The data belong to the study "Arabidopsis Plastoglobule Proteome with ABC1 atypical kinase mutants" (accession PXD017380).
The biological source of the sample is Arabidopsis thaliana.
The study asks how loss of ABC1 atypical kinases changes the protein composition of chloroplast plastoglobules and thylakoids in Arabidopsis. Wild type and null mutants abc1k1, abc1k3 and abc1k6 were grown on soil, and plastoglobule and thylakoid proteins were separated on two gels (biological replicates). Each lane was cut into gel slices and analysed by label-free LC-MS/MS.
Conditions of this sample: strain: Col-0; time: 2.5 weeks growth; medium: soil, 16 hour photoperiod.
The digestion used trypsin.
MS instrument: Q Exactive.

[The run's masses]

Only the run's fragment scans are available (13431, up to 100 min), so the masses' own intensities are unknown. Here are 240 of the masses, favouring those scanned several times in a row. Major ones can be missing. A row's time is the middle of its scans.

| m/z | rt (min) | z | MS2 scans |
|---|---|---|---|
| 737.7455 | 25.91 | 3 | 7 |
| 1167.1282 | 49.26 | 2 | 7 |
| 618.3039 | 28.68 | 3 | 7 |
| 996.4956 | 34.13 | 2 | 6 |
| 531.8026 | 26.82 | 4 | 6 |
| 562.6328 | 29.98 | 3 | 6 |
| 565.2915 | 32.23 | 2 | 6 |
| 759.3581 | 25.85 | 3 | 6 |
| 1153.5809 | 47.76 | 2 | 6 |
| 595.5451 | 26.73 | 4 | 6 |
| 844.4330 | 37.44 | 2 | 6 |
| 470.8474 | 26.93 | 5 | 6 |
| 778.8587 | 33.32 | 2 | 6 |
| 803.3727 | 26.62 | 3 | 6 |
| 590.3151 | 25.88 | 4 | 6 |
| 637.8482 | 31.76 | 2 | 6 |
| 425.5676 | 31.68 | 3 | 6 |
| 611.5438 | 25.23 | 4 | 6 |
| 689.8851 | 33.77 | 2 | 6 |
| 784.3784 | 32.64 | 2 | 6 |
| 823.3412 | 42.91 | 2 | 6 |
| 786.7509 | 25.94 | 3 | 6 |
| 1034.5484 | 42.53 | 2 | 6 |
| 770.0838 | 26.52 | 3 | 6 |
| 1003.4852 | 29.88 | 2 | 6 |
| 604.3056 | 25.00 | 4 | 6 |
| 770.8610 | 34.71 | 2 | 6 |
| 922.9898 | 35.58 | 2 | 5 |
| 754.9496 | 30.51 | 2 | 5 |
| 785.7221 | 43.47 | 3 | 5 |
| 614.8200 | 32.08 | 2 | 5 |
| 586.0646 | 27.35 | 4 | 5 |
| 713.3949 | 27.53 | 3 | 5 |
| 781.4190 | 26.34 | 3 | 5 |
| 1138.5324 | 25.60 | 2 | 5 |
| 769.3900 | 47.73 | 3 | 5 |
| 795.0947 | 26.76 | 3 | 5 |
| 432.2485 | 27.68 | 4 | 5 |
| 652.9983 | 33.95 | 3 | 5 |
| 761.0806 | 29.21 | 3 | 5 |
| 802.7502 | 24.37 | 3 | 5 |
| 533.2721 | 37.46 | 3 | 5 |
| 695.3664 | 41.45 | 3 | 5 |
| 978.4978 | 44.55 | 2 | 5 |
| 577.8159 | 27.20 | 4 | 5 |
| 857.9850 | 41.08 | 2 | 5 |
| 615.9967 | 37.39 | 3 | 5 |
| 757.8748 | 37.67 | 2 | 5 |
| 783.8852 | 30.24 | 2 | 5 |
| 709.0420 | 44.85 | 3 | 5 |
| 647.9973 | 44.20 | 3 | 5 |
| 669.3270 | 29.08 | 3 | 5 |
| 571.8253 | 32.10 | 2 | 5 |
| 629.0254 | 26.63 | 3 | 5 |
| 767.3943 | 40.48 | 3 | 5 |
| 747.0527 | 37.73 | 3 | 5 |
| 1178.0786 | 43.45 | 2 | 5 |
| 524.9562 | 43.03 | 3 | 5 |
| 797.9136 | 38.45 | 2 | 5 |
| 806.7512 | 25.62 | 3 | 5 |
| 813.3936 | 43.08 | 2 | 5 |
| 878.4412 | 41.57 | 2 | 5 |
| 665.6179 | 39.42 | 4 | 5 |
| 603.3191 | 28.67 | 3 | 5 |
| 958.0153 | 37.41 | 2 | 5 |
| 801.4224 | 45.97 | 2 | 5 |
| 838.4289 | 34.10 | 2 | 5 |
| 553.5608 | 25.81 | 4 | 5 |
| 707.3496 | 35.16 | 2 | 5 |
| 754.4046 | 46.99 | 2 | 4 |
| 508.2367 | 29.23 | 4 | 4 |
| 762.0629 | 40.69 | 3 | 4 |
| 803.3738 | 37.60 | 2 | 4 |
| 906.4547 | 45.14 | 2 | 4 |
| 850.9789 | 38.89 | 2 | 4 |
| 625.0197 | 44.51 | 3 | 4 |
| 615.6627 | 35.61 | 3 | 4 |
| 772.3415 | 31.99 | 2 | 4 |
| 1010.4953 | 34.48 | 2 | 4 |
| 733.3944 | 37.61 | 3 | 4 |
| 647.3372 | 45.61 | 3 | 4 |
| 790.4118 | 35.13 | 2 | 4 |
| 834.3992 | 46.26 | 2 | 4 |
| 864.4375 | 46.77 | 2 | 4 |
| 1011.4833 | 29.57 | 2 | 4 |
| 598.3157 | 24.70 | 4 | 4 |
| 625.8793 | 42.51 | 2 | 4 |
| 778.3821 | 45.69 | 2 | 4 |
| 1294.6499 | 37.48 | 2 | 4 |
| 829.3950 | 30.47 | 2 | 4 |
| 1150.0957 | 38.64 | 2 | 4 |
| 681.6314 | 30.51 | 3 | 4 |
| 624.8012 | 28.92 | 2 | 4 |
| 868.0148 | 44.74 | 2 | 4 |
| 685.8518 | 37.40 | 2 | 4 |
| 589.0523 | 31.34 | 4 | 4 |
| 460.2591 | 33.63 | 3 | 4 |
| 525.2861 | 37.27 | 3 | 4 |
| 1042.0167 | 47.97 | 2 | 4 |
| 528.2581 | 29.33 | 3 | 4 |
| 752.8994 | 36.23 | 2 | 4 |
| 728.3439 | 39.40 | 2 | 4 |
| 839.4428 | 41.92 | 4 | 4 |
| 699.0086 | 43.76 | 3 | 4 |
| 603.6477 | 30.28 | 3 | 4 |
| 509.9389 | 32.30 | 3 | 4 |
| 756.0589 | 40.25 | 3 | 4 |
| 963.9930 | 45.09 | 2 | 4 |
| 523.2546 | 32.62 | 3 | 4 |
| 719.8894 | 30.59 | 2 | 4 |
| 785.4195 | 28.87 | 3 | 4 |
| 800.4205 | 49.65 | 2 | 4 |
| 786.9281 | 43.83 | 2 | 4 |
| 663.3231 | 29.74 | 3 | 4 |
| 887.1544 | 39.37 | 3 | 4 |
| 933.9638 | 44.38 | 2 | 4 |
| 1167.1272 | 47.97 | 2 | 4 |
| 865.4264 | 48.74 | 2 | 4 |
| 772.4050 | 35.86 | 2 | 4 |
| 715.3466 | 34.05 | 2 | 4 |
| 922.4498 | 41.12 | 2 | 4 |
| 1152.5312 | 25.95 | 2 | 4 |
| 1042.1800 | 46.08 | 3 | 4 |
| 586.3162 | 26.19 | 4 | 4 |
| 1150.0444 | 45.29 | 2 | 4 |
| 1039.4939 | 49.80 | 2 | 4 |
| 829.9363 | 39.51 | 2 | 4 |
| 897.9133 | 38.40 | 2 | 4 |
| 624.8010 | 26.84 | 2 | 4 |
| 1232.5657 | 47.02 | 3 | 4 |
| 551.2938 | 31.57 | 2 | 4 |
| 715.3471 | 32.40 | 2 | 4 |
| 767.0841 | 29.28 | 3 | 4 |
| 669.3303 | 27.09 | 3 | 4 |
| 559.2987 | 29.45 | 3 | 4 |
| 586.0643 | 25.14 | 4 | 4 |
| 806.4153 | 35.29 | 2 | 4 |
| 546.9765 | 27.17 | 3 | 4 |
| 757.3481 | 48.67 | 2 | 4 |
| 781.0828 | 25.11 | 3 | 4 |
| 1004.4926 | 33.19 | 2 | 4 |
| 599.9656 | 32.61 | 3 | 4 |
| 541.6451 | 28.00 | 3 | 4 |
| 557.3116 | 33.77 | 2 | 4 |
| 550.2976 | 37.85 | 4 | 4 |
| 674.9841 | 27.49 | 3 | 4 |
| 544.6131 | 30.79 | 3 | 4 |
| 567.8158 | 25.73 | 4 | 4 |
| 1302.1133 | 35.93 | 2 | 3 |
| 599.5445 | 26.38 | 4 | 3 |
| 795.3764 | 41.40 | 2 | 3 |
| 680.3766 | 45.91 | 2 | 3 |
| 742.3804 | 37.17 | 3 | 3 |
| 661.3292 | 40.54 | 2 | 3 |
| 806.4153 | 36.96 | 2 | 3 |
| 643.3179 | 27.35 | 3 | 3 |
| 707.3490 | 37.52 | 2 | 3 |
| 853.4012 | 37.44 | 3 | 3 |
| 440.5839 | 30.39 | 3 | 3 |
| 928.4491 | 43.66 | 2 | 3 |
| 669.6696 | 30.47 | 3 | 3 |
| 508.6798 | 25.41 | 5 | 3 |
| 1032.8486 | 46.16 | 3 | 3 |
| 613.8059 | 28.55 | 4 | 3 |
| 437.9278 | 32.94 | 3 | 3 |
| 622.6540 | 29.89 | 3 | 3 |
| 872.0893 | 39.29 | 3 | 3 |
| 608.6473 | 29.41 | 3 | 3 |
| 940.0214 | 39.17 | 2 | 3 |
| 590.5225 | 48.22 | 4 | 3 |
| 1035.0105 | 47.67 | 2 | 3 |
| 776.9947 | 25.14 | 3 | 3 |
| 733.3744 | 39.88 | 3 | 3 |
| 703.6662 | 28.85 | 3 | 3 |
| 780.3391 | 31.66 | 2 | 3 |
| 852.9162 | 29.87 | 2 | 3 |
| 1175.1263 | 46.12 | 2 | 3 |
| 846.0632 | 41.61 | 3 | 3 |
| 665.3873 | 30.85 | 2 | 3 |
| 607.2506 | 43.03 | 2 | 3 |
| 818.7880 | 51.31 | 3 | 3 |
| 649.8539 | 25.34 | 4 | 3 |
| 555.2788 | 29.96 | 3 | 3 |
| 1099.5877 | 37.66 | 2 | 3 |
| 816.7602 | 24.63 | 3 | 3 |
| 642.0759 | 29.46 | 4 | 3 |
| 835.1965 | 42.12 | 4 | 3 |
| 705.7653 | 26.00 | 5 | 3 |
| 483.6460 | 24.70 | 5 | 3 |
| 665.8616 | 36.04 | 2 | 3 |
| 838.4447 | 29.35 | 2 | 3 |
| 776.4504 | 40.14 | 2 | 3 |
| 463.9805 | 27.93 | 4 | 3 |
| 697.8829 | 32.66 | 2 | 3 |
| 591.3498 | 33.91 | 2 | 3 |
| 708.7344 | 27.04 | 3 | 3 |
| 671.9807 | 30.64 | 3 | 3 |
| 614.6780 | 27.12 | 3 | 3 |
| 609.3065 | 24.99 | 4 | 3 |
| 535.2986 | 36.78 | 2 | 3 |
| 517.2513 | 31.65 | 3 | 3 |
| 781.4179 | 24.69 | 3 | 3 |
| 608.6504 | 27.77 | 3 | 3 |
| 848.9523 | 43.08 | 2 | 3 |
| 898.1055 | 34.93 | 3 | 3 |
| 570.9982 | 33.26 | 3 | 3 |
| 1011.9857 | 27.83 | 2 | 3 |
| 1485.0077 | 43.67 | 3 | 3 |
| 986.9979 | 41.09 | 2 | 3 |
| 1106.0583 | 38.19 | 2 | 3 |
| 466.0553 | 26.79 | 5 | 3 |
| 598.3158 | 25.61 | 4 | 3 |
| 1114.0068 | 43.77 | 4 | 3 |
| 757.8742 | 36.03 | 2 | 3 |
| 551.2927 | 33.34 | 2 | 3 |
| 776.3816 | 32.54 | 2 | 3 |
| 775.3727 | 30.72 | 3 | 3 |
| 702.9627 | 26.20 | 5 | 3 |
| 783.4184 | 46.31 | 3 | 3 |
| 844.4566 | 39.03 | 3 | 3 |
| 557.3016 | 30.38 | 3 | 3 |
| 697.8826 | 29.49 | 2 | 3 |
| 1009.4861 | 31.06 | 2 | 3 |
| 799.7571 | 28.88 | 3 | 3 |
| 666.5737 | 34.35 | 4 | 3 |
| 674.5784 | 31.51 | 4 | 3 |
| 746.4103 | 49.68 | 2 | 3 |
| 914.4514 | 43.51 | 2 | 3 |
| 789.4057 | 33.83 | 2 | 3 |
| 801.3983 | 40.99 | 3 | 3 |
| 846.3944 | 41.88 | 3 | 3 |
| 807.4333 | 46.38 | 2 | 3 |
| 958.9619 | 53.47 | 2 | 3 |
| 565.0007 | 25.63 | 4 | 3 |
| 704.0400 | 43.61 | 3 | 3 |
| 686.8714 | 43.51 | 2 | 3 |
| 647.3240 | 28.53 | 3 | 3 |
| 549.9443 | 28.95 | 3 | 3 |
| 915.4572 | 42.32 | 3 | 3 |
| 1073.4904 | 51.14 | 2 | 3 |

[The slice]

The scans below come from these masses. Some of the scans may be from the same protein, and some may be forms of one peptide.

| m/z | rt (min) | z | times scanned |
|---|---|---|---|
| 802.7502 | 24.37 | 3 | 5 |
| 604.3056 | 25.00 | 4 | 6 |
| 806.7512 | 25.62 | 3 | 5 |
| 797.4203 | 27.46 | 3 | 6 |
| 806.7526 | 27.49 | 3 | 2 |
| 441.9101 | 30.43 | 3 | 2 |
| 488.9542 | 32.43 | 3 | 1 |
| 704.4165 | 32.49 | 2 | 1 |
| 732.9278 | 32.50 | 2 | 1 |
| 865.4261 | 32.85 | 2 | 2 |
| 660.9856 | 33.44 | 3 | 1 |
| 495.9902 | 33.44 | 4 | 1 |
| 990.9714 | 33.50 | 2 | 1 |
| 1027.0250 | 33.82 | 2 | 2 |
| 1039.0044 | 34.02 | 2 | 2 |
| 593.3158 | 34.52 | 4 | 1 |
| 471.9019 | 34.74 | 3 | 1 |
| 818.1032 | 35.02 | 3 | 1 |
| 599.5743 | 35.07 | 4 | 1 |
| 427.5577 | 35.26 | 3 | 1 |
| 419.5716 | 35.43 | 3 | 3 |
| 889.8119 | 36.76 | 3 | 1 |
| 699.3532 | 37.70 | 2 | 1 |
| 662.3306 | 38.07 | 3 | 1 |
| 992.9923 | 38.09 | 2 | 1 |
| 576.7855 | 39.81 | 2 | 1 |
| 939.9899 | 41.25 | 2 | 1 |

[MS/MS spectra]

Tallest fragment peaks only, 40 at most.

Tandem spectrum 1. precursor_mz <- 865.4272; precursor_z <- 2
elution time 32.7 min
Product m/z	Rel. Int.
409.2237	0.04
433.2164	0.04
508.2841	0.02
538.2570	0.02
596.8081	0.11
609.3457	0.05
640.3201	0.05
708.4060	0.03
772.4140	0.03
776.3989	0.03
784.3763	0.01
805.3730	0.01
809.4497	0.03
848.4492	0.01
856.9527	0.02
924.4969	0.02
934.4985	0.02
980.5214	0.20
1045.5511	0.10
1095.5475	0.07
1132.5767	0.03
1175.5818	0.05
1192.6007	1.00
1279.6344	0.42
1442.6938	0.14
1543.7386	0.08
Peak identities:
409.2237: y3
508.2841: y4
609.3457: y5
708.4060: y6
809.4497: y7
980.5214: y9
1095.5475: y10
1192.6007: y11
596.8081: y11++
1279.6344: y12
640.3201: y12++
1442.6938: y13
1543.7386: y14
538.2570: b5
1175.5818: y11-NH3
433.2164: b4-H2O
Possible sequences:
  SVTYSPDGNTVTVAYR (confident, 99%)

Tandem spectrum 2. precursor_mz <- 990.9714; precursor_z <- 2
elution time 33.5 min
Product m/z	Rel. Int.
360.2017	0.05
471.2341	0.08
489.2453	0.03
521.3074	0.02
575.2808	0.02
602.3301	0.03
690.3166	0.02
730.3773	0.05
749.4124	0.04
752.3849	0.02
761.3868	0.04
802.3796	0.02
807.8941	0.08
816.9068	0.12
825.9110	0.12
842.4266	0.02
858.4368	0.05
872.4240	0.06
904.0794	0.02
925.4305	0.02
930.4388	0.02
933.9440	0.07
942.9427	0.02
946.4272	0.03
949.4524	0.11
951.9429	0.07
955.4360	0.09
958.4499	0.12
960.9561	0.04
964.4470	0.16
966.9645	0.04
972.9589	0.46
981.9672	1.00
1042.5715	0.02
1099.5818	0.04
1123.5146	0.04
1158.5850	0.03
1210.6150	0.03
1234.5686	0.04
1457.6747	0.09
Peak identities:
360.2017: y3
489.2453: y4
602.3301: y5
730.3773: y6
858.4368: y7
1042.5715: y9
1099.5818: y10
749.4124: y13++
933.9440: y16++
1123.5146: b10
690.3166: b12++
471.2341: y4-H2O
1210.6150: y11-H2O
925.4305: y16-NH3++
802.3796: b14-H2O++
981.9672: precursor-H2O++
Possible sequences:
  NSEELREGAIQQLENAR with an aluminium ion in place of three protons (+23.958 Da); the site is not settled (fairly confident, 90%)

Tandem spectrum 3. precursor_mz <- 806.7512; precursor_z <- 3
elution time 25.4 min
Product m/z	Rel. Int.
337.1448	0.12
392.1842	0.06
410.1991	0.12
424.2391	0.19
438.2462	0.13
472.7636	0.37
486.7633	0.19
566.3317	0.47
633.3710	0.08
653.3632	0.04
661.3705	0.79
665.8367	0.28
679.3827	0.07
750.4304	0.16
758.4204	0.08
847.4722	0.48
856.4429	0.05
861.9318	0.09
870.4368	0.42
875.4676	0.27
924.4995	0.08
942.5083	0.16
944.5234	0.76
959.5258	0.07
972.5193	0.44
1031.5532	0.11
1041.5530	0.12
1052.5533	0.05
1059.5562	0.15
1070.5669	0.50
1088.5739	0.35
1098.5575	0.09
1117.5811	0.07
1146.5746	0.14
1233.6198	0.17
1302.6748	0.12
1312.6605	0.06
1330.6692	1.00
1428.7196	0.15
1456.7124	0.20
Peak identities:
566.3317: y5
653.3632: y6
847.4722: y8
424.2391: y8++
944.5234: y9
472.7636: y9++
1059.5562: y10
1146.5746: y11
1233.6198: y12
1330.6692: y13
665.8367: y13++
870.4368: y17++
679.3827: b6
1088.5739: b10
1041.5530: y10-H2O
1312.6605: y13-H2O
861.9318: y17-NH3++
661.3705: b6-H2O
758.4204: b7-H2O
942.5083: b9-H2O
1070.5669: b10-H2O
1456.7124: b14-H2O
Possible sequences:
  EPQKPVPPSQPSSS(+27.99)PPPSPPPQK (doubtful, 30%)
  EPQKPVPPSQPSS(+27.99)SPPPSPPPQK (doubtful, 10%)
Positional isomers that this scan does not fully resolve.

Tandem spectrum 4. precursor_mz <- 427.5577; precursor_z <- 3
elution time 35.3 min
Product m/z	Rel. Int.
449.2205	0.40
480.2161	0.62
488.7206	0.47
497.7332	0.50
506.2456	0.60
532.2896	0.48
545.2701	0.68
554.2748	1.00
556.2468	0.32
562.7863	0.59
Peak identities:
532.2896: y4
449.2205: y7++
506.2456: y8++
562.7863: y9++
497.7332: y8-NH3++
554.2748: y9-NH3++
Possible sequences:
  GVLNDLLDNRK + an aluminium ion in place of three protons (+23.958 Da) (site open) (tentative, 40%)

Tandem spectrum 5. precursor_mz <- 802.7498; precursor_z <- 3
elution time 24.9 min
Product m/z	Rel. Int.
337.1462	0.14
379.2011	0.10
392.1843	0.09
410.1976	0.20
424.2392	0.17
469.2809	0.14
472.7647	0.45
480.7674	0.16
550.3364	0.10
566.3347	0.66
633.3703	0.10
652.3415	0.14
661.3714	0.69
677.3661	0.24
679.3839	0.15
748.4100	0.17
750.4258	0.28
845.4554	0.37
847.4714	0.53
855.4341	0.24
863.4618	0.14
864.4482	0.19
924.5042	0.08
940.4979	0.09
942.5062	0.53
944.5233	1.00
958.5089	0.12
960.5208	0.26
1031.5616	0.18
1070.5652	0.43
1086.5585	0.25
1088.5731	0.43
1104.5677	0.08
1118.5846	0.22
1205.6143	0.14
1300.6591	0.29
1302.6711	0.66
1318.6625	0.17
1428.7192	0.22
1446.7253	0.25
Peak identities: -
Possible sequences: no confident match

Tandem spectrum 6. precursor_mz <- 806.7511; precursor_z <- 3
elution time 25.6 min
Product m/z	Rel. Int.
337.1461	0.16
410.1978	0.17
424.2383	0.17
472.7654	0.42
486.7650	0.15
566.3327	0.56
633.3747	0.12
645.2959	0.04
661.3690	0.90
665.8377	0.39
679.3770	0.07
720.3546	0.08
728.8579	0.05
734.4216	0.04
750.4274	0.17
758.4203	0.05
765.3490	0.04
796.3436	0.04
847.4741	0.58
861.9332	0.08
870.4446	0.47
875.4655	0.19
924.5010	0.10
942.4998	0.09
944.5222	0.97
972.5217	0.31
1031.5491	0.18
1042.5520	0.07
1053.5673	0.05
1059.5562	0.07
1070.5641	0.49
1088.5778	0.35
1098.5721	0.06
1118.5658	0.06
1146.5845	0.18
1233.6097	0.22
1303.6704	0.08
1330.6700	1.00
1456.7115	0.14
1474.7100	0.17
Peak identities:
566.3327: y5
847.4741: y8
424.2383: y8++
944.5222: y9
472.7654: y9++
1031.5491: y10
1146.5845: y11
1233.6097: y12
1330.6700: y13
665.8377: y13++
870.4446: y17++
679.3770: b6
1088.5778: b10
1474.7100: b14
861.9332: y17-NH3++
661.3690: b6-H2O
758.4203: b7-H2O
942.4998: b9-H2O
1070.5641: b10-H2O
1456.7115: b14-H2O
728.8579: b14-H2O++
Possible sequences:
  EPQKPVPPSQPSS(+27.99)SPPPSPPPQK (doubtful, 25%)
  EPQKPVPPSQPSSS(+27.99)PPPSPPPQK (doubtful, 10%)
Positional isomers that this scan does not fully resolve.

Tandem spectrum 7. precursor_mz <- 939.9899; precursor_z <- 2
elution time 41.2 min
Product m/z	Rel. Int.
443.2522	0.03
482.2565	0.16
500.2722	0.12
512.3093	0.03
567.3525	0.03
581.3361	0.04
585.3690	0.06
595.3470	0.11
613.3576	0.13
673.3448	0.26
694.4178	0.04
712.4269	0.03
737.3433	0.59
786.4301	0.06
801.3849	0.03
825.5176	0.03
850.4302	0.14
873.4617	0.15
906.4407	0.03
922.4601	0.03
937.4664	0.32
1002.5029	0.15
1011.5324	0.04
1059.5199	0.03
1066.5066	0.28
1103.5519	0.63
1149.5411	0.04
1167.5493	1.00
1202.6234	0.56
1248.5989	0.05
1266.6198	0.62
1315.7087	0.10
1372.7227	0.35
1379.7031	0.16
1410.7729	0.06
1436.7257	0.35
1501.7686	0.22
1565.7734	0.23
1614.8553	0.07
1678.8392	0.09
Peak identities:
737.3433: y6
850.4302: y7
937.4664: y8
1066.5066: y9
1167.5493: y10
1266.6198: y11
1379.7031: y12
1436.7257: y13
1565.7734: y14
1678.8392: y15
443.2522: b4
500.2722: b5
613.3576: b6
712.4269: b7
673.3448: y6-CH4SO
786.4301: y7-CH4SO
873.4617: y8-CH4SO
1002.5029: y9-CH4SO
1103.5519: y10-CH4SO
1149.5411: y10-H2O
1202.6234: y11-CH4SO
1248.5989: y11-H2O
1315.7087: y12-CH4SO
1372.7227: y13-CH4SO
1501.7686: y14-CH4SO
1614.8553: y15-CH4SO
595.3470: b6-H2O
694.4178: b7-H2O
1011.5324: b10-H2O
Possible sequences:
  TVIEGLVTESLPNGM(+15.99)FR (confident, 99%)

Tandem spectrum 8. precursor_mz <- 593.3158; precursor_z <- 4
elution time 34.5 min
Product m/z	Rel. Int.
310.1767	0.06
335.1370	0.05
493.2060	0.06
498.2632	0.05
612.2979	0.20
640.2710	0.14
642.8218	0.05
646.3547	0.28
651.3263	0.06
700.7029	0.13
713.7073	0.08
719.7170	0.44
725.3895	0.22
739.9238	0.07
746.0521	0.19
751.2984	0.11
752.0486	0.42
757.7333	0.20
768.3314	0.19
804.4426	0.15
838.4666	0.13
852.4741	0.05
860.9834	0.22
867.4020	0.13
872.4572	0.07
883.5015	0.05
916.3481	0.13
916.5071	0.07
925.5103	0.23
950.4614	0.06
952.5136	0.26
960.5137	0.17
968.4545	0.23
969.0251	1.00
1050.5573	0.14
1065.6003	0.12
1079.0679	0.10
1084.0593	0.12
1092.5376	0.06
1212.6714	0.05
Peak identities:
310.1767: y2
498.2632: y4
612.2979: y5
725.3895: y6
838.4666: y7
952.5136: y8
1065.6003: y9
739.9238: y12++
804.4426: y13++
860.9834: y14++
925.5103: y15++
969.0251: y16++
646.3547: y16+++
1050.5573: y17++
700.7029: y17+++
1079.0679: y18++
719.7170: y18+++
757.7333: y19+++
852.4741: y14-NH3++
916.5071: y15-H2O++
960.5137: y16-NH3++
335.1370: int NGY
Possible sequences:
  VNGYSEIEREKLNLINSTYK (confident, 99%)

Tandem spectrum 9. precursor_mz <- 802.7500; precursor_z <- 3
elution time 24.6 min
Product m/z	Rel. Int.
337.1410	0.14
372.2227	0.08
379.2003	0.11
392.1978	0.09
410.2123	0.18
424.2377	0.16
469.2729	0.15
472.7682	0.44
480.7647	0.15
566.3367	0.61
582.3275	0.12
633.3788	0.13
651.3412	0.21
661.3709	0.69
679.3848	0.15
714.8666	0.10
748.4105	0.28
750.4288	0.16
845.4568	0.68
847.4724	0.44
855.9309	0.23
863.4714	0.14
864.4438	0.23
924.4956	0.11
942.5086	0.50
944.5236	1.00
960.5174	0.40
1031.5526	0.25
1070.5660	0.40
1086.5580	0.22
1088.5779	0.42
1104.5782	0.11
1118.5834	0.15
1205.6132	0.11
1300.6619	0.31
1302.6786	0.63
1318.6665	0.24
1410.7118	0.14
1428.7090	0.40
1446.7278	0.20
Peak identities:
372.2227: y3
469.2729: y4
566.3367: y5
750.4288: y7
847.4724: y8
424.2377: y8++
944.5236: y9
472.7682: y9++
1031.5526: y10
1118.5834: y11
1205.6132: y12
1318.6665: y13
1446.7278: y14
864.4438: y17++
679.3848: b6
960.5174: b9
480.7647: b9++
1088.5779: b10
1300.6619: y13-H2O
1428.7090: y14-H2O
714.8666: y14-H2O++
855.9309: y17-NH3++
661.3709: b6-H2O
942.5086: b9-H2O
1070.5660: b10-H2O
379.2003: int SPPP
Possible sequences:
  EPQKPVPPSQP(+15.99)SSSPPPSPPPQK (leaning, 75%)

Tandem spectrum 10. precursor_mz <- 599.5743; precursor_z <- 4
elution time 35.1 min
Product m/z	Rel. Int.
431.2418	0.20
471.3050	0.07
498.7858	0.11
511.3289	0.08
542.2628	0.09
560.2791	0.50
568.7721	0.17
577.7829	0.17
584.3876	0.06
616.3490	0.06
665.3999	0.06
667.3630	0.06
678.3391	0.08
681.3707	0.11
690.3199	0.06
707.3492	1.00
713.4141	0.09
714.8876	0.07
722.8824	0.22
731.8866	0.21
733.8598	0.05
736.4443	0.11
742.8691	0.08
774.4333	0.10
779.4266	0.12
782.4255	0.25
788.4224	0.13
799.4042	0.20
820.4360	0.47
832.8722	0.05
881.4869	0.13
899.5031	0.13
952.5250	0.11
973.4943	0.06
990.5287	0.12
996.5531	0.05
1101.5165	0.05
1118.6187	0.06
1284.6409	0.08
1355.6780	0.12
Peak identities:
431.2418: y3
560.2791: y4
707.3492: y5
820.4360: y6
584.3876: b5
713.4141: b6
990.5287: b8
1118.6187: b9
731.8866: b12++
788.4224: b13++
542.2628: y4-H2O
690.3199: y5-NH3
973.4943: b8-NH3
722.8824: b12-H2O++
779.4266: b13-H2O++
Possible sequences:
  TLKQLENYKNETILFEQQR (confident, 99%)

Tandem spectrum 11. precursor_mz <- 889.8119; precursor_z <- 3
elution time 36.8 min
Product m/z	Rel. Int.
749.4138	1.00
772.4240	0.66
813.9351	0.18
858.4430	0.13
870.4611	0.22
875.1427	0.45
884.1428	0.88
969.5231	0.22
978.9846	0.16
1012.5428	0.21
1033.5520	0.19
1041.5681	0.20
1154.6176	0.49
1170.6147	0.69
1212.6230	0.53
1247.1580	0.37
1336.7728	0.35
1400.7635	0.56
Compared with scan 2, this peptide measures about 686.49 Da heavier. The peaks in common include scan 2's y7 and y13++. Moved by the same mass, divided by the ion's charge: that scan's b12++ to 1033.5520 (b18++ here).
Peak identities:
858.4430: y7
749.4138: y13++
813.9351: y14++
978.9846: y17++
1041.5681: b9
1170.6147: b10
969.5231: b17++
1033.5520: b18++
1154.6176: b20++
1247.1580: b22++
1212.6230: y21-NH3++
884.1428: precursor-NH3+++
Possible sequences:
  ILNTIRNSEELREGAIQQLENAR (fairly confident, 90%)

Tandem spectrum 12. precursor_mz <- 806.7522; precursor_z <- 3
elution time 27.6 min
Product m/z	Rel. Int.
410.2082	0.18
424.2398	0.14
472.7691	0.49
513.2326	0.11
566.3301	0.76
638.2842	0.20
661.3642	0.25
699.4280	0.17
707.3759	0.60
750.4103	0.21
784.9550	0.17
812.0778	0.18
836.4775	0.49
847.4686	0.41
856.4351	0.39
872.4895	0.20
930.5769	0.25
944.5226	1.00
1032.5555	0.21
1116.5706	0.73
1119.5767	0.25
Peak identities:
566.3301: y5
750.4103: y7
847.4686: y8
424.2398: y8++
944.5226: y9
472.7691: y9++
856.4351: y17++
707.3759: b6
1116.5706: b10
Possible sequences:
  (+27.99)-EPQKPVPPSQPSSSPPPSPPPQK (doubtful, 30%)
  EPQK(+27.99)PVPPSQPSSSPPPSPPPQK (doubtful, 5%)
Positional isomers that this scan does not fully resolve.

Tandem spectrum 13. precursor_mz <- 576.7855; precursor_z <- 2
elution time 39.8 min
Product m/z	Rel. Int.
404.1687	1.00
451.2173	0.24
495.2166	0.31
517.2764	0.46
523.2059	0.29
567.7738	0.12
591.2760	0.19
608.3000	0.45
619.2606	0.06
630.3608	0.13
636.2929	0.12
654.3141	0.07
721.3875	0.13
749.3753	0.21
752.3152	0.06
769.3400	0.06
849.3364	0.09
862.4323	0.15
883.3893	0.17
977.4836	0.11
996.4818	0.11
Peak identities:
517.2764: y4
630.3608: y5
769.3400: y6
883.3893: y7
996.4818: y8
523.2059: b5
636.2929: b6
749.3753: b7
752.3152: y6-NH3
619.2606: b6-NH3
495.2166: a5
608.3000: a6
721.3875: a7
567.7738: precursor-H2O++
Possible sequences:
  GVLNDLLDNR with an aluminium ion in place of three protons (+23.958 Da) (unlocalised) (fairly confident, 90%)

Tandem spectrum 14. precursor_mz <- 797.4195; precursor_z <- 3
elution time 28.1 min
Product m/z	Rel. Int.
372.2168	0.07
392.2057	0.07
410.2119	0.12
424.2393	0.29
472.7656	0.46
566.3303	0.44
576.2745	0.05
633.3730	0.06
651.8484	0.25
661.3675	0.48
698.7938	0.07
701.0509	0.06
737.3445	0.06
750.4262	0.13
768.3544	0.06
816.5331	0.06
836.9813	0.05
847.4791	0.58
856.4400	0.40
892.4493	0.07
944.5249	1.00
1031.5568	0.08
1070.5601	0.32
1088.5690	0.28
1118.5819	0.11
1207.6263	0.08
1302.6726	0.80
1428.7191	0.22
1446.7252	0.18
Peak identities:
566.3303: y5
750.4262: y7
847.4791: y8
424.2393: y8++
944.5249: y9
472.7656: y9++
1031.5568: y10
1118.5819: y11
1302.6726: y13
651.8484: y13++
856.4400: y17++
1088.5690: b10
1446.7252: b14
661.3675: b6-H2O
1070.5601: b10-H2O
1428.7191: b14-H2O
Possible sequences:
  EPQKPVPPSQPSSSPPPSPPPQK (fairly confident, 90%)

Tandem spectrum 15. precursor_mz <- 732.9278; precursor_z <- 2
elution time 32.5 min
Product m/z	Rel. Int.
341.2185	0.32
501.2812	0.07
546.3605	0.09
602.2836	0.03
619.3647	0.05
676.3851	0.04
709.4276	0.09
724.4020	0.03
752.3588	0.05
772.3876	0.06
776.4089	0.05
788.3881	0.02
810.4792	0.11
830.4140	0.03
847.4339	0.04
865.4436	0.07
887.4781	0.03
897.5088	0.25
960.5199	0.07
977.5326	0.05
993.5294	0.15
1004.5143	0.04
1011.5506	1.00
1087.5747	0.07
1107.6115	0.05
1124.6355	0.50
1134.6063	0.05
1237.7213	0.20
Peak identities:
546.3605: y4
709.4276: y5
810.4792: y6
897.5088: y7
1011.5506: y8
1124.6355: y9
1237.7213: y10
619.3647: y10++
676.3851: y11++
341.2185: b3
1107.6115: y9-NH3
1087.5747: b9-NH3
Possible sequences:
  LNLINSTYK(+57.02)TLK (leaning, 65%)

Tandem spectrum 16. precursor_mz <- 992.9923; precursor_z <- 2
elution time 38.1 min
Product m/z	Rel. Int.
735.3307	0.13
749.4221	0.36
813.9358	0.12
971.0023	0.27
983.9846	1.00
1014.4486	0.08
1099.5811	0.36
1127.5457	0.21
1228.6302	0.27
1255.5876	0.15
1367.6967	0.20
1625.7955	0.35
Peak identities:
1099.5811: y10
1228.6302: y11
749.4221: y13++
813.9358: y14++
1014.4486: b9
1127.5457: b10
1255.5876: b11
1625.7955: b14
1367.6967: y12-NH3
983.9846: precursor-H2O++
Possible sequences:
  NS(+27.99)EELREGAIQQLENAR (tentative, 45%)
  (+27.99)-NSEELREGAIQQLENAR (tentative, 45%)
Positional isomers that this scan does not fully resolve.

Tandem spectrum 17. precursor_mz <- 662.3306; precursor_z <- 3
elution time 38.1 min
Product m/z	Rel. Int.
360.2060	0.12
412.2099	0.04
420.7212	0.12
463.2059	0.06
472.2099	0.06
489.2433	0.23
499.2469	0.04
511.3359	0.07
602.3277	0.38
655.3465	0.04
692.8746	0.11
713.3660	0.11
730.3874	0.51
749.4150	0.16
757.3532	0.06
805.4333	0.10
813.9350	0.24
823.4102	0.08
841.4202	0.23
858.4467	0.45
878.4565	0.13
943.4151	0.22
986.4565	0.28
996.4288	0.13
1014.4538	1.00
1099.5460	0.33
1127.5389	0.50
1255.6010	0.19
Against scan 2, this peptide measures about 4.04 Da heavier. The peaks in common include that scan's y4, y5, y6, y7 and y13++. Shifted by that mass: scan 2's b10 to 1127.5389.
Peak identities:
489.2433: y4
602.3277: y5
730.3874: y6
858.4467: y7
692.8746: y12++
749.4150: y13++
813.9350: y14++
878.4565: y15++
757.3532: b6
943.4151: b8
472.2099: b8++
1014.4538: b9
1127.5389: b10
1255.6010: b11
713.3660: y6-NH3
841.4202: y7-NH3
420.7212: y7-H2O++
463.2059: b8-H2O++
986.4565: a9
1099.5460: a10
Possible sequences:
  NS(+27.99)EELREGAIQQLENAR (leaning, 70%)
  (+27.99)-NSEELREGAIQQLENAR (doubtful, 20%)
Positional isomers that this scan does not fully resolve.

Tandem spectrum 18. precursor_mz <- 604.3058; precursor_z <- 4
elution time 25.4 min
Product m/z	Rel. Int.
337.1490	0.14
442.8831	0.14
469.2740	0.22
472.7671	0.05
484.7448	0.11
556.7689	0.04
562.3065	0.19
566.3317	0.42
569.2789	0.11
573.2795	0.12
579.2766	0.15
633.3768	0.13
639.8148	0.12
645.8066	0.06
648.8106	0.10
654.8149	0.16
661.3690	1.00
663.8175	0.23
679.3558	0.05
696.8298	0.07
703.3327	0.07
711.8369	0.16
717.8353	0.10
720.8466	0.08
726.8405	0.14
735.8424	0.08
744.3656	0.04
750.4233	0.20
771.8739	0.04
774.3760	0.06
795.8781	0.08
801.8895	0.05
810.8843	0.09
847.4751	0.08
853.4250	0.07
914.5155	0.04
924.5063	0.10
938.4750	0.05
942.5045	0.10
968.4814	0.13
Peak identities:
469.2740: y4
566.3317: y5
750.4233: y7
847.4751: y8
472.7671: y9++
679.3558: y20+++
703.3327: b6
556.7689: b10++
648.8106: b12++
735.8424: b14++
639.8148: b12-H2O++
726.8405: b14-H2O++
Possible sequences:
  EPQKPVPPSQPSSSPPPSPPPQK plus an aluminium ion in place of three protons (+23.958 Da), site not determined (tentative, 40%)

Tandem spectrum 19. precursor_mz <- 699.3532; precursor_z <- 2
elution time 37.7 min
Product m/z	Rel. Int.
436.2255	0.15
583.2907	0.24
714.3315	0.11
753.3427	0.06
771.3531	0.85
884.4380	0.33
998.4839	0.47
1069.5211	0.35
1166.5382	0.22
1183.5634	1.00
Peak identities:
436.2255: y4
583.2907: y5
714.3315: y6
771.3531: y7
884.4380: y8
998.4839: y9
1069.5211: y10
1183.5634: y11
753.3427: y7-H2O
1166.5382: y11-NH3
Possible sequences:
  TINANIGMFGTMK (confident, 99%)

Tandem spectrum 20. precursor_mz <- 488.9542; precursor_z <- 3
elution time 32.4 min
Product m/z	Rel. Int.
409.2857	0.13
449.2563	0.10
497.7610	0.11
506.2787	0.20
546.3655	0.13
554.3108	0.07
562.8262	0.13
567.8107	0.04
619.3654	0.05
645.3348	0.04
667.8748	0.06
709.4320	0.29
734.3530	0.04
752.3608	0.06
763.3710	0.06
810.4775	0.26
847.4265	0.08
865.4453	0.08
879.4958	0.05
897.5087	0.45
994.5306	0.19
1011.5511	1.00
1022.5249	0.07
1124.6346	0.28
Peak identities:
546.3655: y4
709.4320: y5
810.4775: y6
897.5087: y7
449.2563: y7++
1011.5511: y8
506.2787: y8++
1124.6346: y9
562.8262: y9++
619.3654: y10++
879.4958: y7-H2O
994.5306: y8-NH3
497.7610: y8-NH3++
554.3108: y9-NH3++
667.8748: y11-NH3++
Possible sequences:
  LNLINSTYK(+57.02)TLK (leaning, 65%)
  LNLINSTYKTLK(+57.02) (doubtful, 5%)
Positional isomers that this scan does not fully resolve.

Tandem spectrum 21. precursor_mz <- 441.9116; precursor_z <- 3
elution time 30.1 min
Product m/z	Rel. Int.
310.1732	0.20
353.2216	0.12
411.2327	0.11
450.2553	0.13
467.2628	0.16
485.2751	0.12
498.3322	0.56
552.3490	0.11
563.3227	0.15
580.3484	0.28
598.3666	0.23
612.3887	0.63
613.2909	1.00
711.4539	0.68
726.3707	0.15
Peak identities:
310.1732: y2
411.2327: y3
613.2909: y5
726.3707: y6
485.2751: b4
598.3666: b5
711.4539: b6
353.2216: b3-H2O
467.2628: b4-H2O
580.3484: b5-H2O
Possible sequences:
  EKLNLIDSTYK (fairly confident, 90%)

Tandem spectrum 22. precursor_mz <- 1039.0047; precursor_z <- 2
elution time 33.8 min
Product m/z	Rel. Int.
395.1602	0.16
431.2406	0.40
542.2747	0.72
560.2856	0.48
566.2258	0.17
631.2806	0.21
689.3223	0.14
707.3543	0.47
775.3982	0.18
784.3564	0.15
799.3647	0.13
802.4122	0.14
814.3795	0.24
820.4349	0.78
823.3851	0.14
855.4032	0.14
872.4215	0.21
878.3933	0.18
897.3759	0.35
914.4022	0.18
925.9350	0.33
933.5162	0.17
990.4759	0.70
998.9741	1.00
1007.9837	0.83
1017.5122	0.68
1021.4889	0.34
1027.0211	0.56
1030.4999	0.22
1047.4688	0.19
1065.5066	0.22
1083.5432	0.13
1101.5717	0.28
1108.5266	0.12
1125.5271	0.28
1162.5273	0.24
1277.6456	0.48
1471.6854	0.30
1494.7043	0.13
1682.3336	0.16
Peak identities:
431.2406: y3
560.2856: y4
707.3543: y5
820.4349: y6
933.5162: y7
1277.6456: y10
395.1602: b3
914.4022: b7
542.2747: y4-H2O
802.4122: y6-H2O
897.3759: b7-NH3
1030.4999: precursor-NH3++
Possible sequences:
  QLENYKNETILFEQQR, carrying an aluminium ion in place of three protons (+23.958 Da) at an undetermined site (tentative, 40%)

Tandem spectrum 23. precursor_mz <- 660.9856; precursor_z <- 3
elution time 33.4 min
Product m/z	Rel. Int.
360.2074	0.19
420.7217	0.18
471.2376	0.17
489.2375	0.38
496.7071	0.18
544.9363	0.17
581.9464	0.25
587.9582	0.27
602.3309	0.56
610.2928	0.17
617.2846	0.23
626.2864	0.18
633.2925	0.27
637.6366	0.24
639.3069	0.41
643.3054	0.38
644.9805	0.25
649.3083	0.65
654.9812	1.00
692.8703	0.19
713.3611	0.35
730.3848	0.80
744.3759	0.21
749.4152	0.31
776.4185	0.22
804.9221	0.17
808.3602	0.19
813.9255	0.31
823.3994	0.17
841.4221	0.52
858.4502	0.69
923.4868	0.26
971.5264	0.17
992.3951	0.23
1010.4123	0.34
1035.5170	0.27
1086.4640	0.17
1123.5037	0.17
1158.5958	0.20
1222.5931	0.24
Same neutral mass as scan 2, in a different charge state and at about the same time. Shared peaks include that scan's b10, y4, y5, y6, y7 and y13++.
Peak identities:
489.2375: y4
602.3309: y5
730.3848: y6
858.4502: y7
971.5264: y8
692.8703: y12++
749.4152: y13++
813.9255: y14++
1010.4123: b9
1123.5037: b10
626.2864: b11++
471.2376: y4-H2O
713.3611: y6-NH3
841.4221: y7-NH3
420.7217: y7-H2O++
804.9221: y14-H2O++
992.3951: b9-H2O
496.7071: b9-H2O++
617.2846: b11-H2O++
654.9812: precursor-H2O+++
Possible sequences:
  NSEELREGAIQQLENAR, carrying an aluminium ion in place of three protons (+23.958 Da) at an undetermined site (fairly confident, 90%)

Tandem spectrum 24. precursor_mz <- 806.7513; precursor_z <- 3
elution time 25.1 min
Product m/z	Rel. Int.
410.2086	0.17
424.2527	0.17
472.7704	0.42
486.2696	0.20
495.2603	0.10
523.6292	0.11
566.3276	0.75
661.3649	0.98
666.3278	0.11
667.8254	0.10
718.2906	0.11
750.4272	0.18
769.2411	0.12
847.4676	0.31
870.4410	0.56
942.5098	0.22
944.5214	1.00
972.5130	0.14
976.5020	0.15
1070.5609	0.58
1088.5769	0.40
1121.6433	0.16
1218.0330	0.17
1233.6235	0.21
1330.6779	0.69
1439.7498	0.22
Peak identities:
566.3276: y5
750.4272: y7
847.4676: y8
944.5214: y9
472.7704: y9++
1233.6235: y12
1330.6779: y13
870.4410: y17++
1088.5769: b10
661.3649: b6-H2O
942.5098: b9-H2O
1070.5609: b10-H2O
410.2086: int PPSQ
Possible sequences:
  EPQKPVPPSQPS(+27.99)SSPPPSPPPQK (doubtful, 15%)
  EPQKPVPPSQPSS(+27.99)SPPPSPPPQK (doubtful, 15%)
  EPQKPVPPSQPSSS(+27.99)PPPSPPPQK (doubtful, 15%)
Positional isomers that this scan does not fully resolve.

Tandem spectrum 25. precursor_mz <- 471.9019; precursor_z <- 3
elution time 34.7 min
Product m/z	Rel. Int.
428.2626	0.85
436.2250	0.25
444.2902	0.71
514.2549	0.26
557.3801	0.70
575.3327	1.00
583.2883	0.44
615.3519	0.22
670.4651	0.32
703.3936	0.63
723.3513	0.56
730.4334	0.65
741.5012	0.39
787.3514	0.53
Compared with scan 19, this peptide measures about 15.99 Da heavier. The peaks in common include that scan's y4 and y5. Moved by the same mass: scan 19's y7 to 787.3514.
Peak identities:
436.2250: y4
583.2883: y5
787.3514: y7
514.2549: b5
723.3513: y7-CH4SO
Possible sequences:
  TINANIGM(+15.99)FGTMK (fairly confident, 90%)

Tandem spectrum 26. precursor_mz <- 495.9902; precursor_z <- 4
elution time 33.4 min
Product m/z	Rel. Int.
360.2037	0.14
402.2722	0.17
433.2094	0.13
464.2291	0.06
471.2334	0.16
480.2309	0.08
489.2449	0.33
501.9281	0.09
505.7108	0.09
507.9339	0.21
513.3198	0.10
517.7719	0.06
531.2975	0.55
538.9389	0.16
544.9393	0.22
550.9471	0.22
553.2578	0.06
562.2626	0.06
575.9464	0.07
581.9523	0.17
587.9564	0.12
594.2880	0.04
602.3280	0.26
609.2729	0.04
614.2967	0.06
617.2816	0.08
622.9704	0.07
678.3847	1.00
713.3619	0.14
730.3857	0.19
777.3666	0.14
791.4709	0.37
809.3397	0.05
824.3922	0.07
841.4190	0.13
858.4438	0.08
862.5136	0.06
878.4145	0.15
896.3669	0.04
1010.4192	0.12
The same neutral mass and time as scan 2, whose y3, y4, y5, y6 and y7 are here too. So it is probably the same peptide, although on its own this scan gives no match.
Peak identities: -
Possible sequences: none found

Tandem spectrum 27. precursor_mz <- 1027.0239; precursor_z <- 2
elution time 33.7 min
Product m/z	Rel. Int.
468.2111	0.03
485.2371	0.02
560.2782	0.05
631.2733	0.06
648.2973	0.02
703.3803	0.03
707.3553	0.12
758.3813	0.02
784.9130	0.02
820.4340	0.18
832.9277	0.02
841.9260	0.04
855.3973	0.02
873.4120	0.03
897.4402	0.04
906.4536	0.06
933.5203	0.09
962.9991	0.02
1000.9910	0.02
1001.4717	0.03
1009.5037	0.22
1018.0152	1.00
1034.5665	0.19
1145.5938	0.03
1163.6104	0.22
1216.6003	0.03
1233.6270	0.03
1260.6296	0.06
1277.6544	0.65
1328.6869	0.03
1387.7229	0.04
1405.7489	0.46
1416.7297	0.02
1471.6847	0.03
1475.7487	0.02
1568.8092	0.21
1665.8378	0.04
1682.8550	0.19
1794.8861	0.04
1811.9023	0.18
Relative to scan 10, the neutral mass is about 342.23 Da lighter. Shared peaks include that scan's y4, y5 and y6. Shifted by that mass: scan 10's b8 to 648.2973 (b5 here).
Peak identities:
560.2782: y4
707.3553: y5
820.4340: y6
933.5203: y7
1034.5665: y8
1163.6104: y9
1277.6544: y10
1405.7489: y11
703.3803: y11++
1568.8092: y12
784.9130: y12++
1682.8550: y13
841.9260: y13++
1811.9023: y14
906.4536: y14++
962.9991: y15++
485.2371: b4
648.2973: b5
1233.6270: b10
1145.5938: y9-H2O
1260.6296: y10-NH3
1665.8378: y13-NH3
832.9277: y13-H2O++
1794.8861: y14-NH3
897.4402: y14-H2O++
468.2111: b4-NH3
631.2733: b5-NH3
758.3813: b6-H2O
873.4120: b7-NH3
1001.4717: b8-H2O
1216.6003: b10-NH3
1328.6869: b11-H2O
1475.7487: b12-H2O
1018.0152: precursor-H2O++
Possible sequences:
  QLENYKNETILFEQQR (confident, 99%)

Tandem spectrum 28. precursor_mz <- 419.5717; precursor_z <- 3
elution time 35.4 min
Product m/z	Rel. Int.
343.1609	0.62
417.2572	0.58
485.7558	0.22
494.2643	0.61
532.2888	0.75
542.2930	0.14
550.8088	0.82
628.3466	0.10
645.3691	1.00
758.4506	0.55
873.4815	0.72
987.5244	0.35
Peak identities:
417.2572: y3
532.2888: y4
645.3691: y5
758.4506: y6
873.4815: y7
987.5244: y8
494.2643: y8++
550.8088: y9++
628.3466: y5-NH3
485.7558: y8-NH3++
542.2930: y9-NH3++
343.1609: int LND
Possible sequences:
  GVLNDLLDNRK (confident, 99%)

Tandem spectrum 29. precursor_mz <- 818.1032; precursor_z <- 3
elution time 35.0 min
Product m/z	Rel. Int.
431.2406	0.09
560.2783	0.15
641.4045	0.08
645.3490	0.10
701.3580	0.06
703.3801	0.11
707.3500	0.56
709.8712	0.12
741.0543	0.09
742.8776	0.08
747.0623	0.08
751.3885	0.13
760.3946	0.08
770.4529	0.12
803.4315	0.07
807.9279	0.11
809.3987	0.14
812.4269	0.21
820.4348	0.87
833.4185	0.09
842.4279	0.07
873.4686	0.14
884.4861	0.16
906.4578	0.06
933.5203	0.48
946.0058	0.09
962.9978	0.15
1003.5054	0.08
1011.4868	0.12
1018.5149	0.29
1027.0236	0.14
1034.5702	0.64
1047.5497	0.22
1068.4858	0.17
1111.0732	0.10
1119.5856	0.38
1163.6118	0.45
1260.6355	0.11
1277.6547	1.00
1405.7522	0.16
Against scan 10, this peptide measures about 57.02 Da heavier. Recurring here: scan 10's y3, y4, y5 and y6. Shifted by that mass, divided by the ion's charge: scan 10's b5 to 641.4045, b8 to 1047.5497, b12++ to 760.3946.
Peak identities:
431.2406: y3
560.2783: y4
707.3500: y5
820.4348: y6
933.5203: y7
1034.5702: y8
1163.6118: y9
1277.6547: y10
1405.7522: y11
703.3801: y11++
906.4578: y14++
962.9978: y15++
1027.0236: y16++
1119.5856: y17++
641.4045: b5
884.4861: b7
1047.5497: b8
645.3490: b10++
709.8712: b11++
760.3946: b12++
1260.6355: y10-NH3
833.4185: y13-NH3++
1018.5149: y16-NH3++
1111.0732: y17-NH3++
701.3580: b11-NH3++
751.3885: b12-H2O++
807.9279: b13-H2O++
812.4269: precursor-NH3+++
Possible sequences:
  TLK(+57.02)QLENYKNETILFEQQR (fairly confident, 90%)

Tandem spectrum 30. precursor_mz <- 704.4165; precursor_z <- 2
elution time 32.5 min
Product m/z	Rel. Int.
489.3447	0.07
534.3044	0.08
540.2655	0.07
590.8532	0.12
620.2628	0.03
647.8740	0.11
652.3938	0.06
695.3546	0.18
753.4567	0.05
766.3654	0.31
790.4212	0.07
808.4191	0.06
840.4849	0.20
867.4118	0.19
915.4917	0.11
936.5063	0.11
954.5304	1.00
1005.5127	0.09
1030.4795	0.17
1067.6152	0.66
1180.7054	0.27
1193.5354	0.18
Peak identities:
489.3447: y4
753.4567: y6
840.4849: y7
954.5304: y8
1067.6152: y9
534.3044: y9++
1180.7054: y10
590.8532: y10++
647.8740: y11++
936.5063: y8-H2O
Possible sequences:
  LNLINSTYKTLK (confident, 99%)

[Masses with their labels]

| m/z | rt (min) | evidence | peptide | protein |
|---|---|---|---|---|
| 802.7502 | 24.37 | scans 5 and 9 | EPQKPVPPSQP(+15.99)SSSPPPSPPPQK (uncertain) | OHP2, if the peptide is right |
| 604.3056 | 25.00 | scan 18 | EPQKPVPPSQPSSSPPPSPPPQK plus an aluminium ion in place of three protons (+23.958 Da), site not determined (only a guess) | OHP2, if the peptide is right |
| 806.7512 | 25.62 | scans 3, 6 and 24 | EPQKPVPPSQPSSS(+27.99)PPPSPPPQK (only a guess) | OHP2, if the peptide is right |
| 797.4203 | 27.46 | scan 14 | EPQKPVPPSQPSSSPPPSPPPQK | OHP2 |
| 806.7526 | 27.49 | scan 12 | (+27.99)-EPQKPVPPSQPSSSPPPSPPPQK (only a guess) | OHP2, if the peptide is right |
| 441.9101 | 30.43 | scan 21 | EKLNLIDSTYK | atpF (or a close relative) |
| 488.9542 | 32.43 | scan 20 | LNLINSTYK(+57.02)TLK (uncertain) | atpF, if the peptide is right |
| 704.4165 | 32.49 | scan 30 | LNLINSTYKTLK | atpF |
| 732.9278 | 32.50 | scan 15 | LNLINSTYK(+57.02)TLK (uncertain) | atpF, if the peptide is right |
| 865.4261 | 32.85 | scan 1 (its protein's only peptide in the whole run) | SVTYSPDGNTVTVAYR | RAD52-1 (rests on one peptide) |
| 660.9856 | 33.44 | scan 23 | NSEELREGAIQQLENAR + an aluminium ion in place of three protons (+23.958 Da) (site open) | atpF |
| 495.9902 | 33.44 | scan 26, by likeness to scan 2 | NSEELREGAIQQLENAR + an aluminium ion in place of three protons (+23.958 Da) (site open) | atpF |
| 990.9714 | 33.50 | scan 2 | NSEELREGAIQQLENAR, carrying an aluminium ion in place of three protons (+23.958 Da) at an undetermined site | atpF |
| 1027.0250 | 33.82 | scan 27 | QLENYKNETILFEQQR | atpF |
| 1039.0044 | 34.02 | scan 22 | QLENYKNETILFEQQR with an aluminium ion in place of three protons (+23.958 Da); the site is not settled (only a guess) | atpF, if the peptide is right |
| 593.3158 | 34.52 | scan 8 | VNGYSEIEREKLNLINSTYK | atpF |
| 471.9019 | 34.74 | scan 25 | TINANIGM(+15.99)FGTMK | atpF |
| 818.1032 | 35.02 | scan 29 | TLK(+57.02)QLENYKNETILFEQQR | atpF |
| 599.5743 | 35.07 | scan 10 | TLKQLENYKNETILFEQQR | atpF |
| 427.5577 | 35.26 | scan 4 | GVLNDLLDNRK and an aluminium ion in place of three protons (+23.958 Da), position not fixed by the fragments (only a guess) | atpF, if the peptide is right |
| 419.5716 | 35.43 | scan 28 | GVLNDLLDNRK | atpF |
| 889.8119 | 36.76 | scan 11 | ILNTIRNSEELREGAIQQLENAR | atpF |
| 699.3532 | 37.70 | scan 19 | TINANIGMFGTMK | atpF |
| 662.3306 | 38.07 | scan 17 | NS(+27.99)EELREGAIQQLENAR (site uncertain) | atpF |
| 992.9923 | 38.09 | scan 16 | NS(+27.99)EELREGAIQQLENAR (site uncertain) | atpF |
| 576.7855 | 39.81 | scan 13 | GVLNDLLDNR with an aluminium ion in place of three protons (+23.958 Da); the site is not settled | atpF |
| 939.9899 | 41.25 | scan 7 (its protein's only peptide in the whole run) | TVIEGLVTESLPNGM(+15.99)FR | At4g11175 (rests on one peptide) |

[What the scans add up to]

- Scans 2, 8, 10, 11, 13, 16, 17, 19, 21, 23, 25, 27, 28, 29 and 30: 10 peptides of ATP synthase subunit b, chloroplastic (atpF, P56759). These scans cover residues 47-57, 60-82, 97-135 and 168-180 of its 184 residues. 1 of the peptides could also come from a close relative. Scans 4, 15, 20 and 22 may belong here too.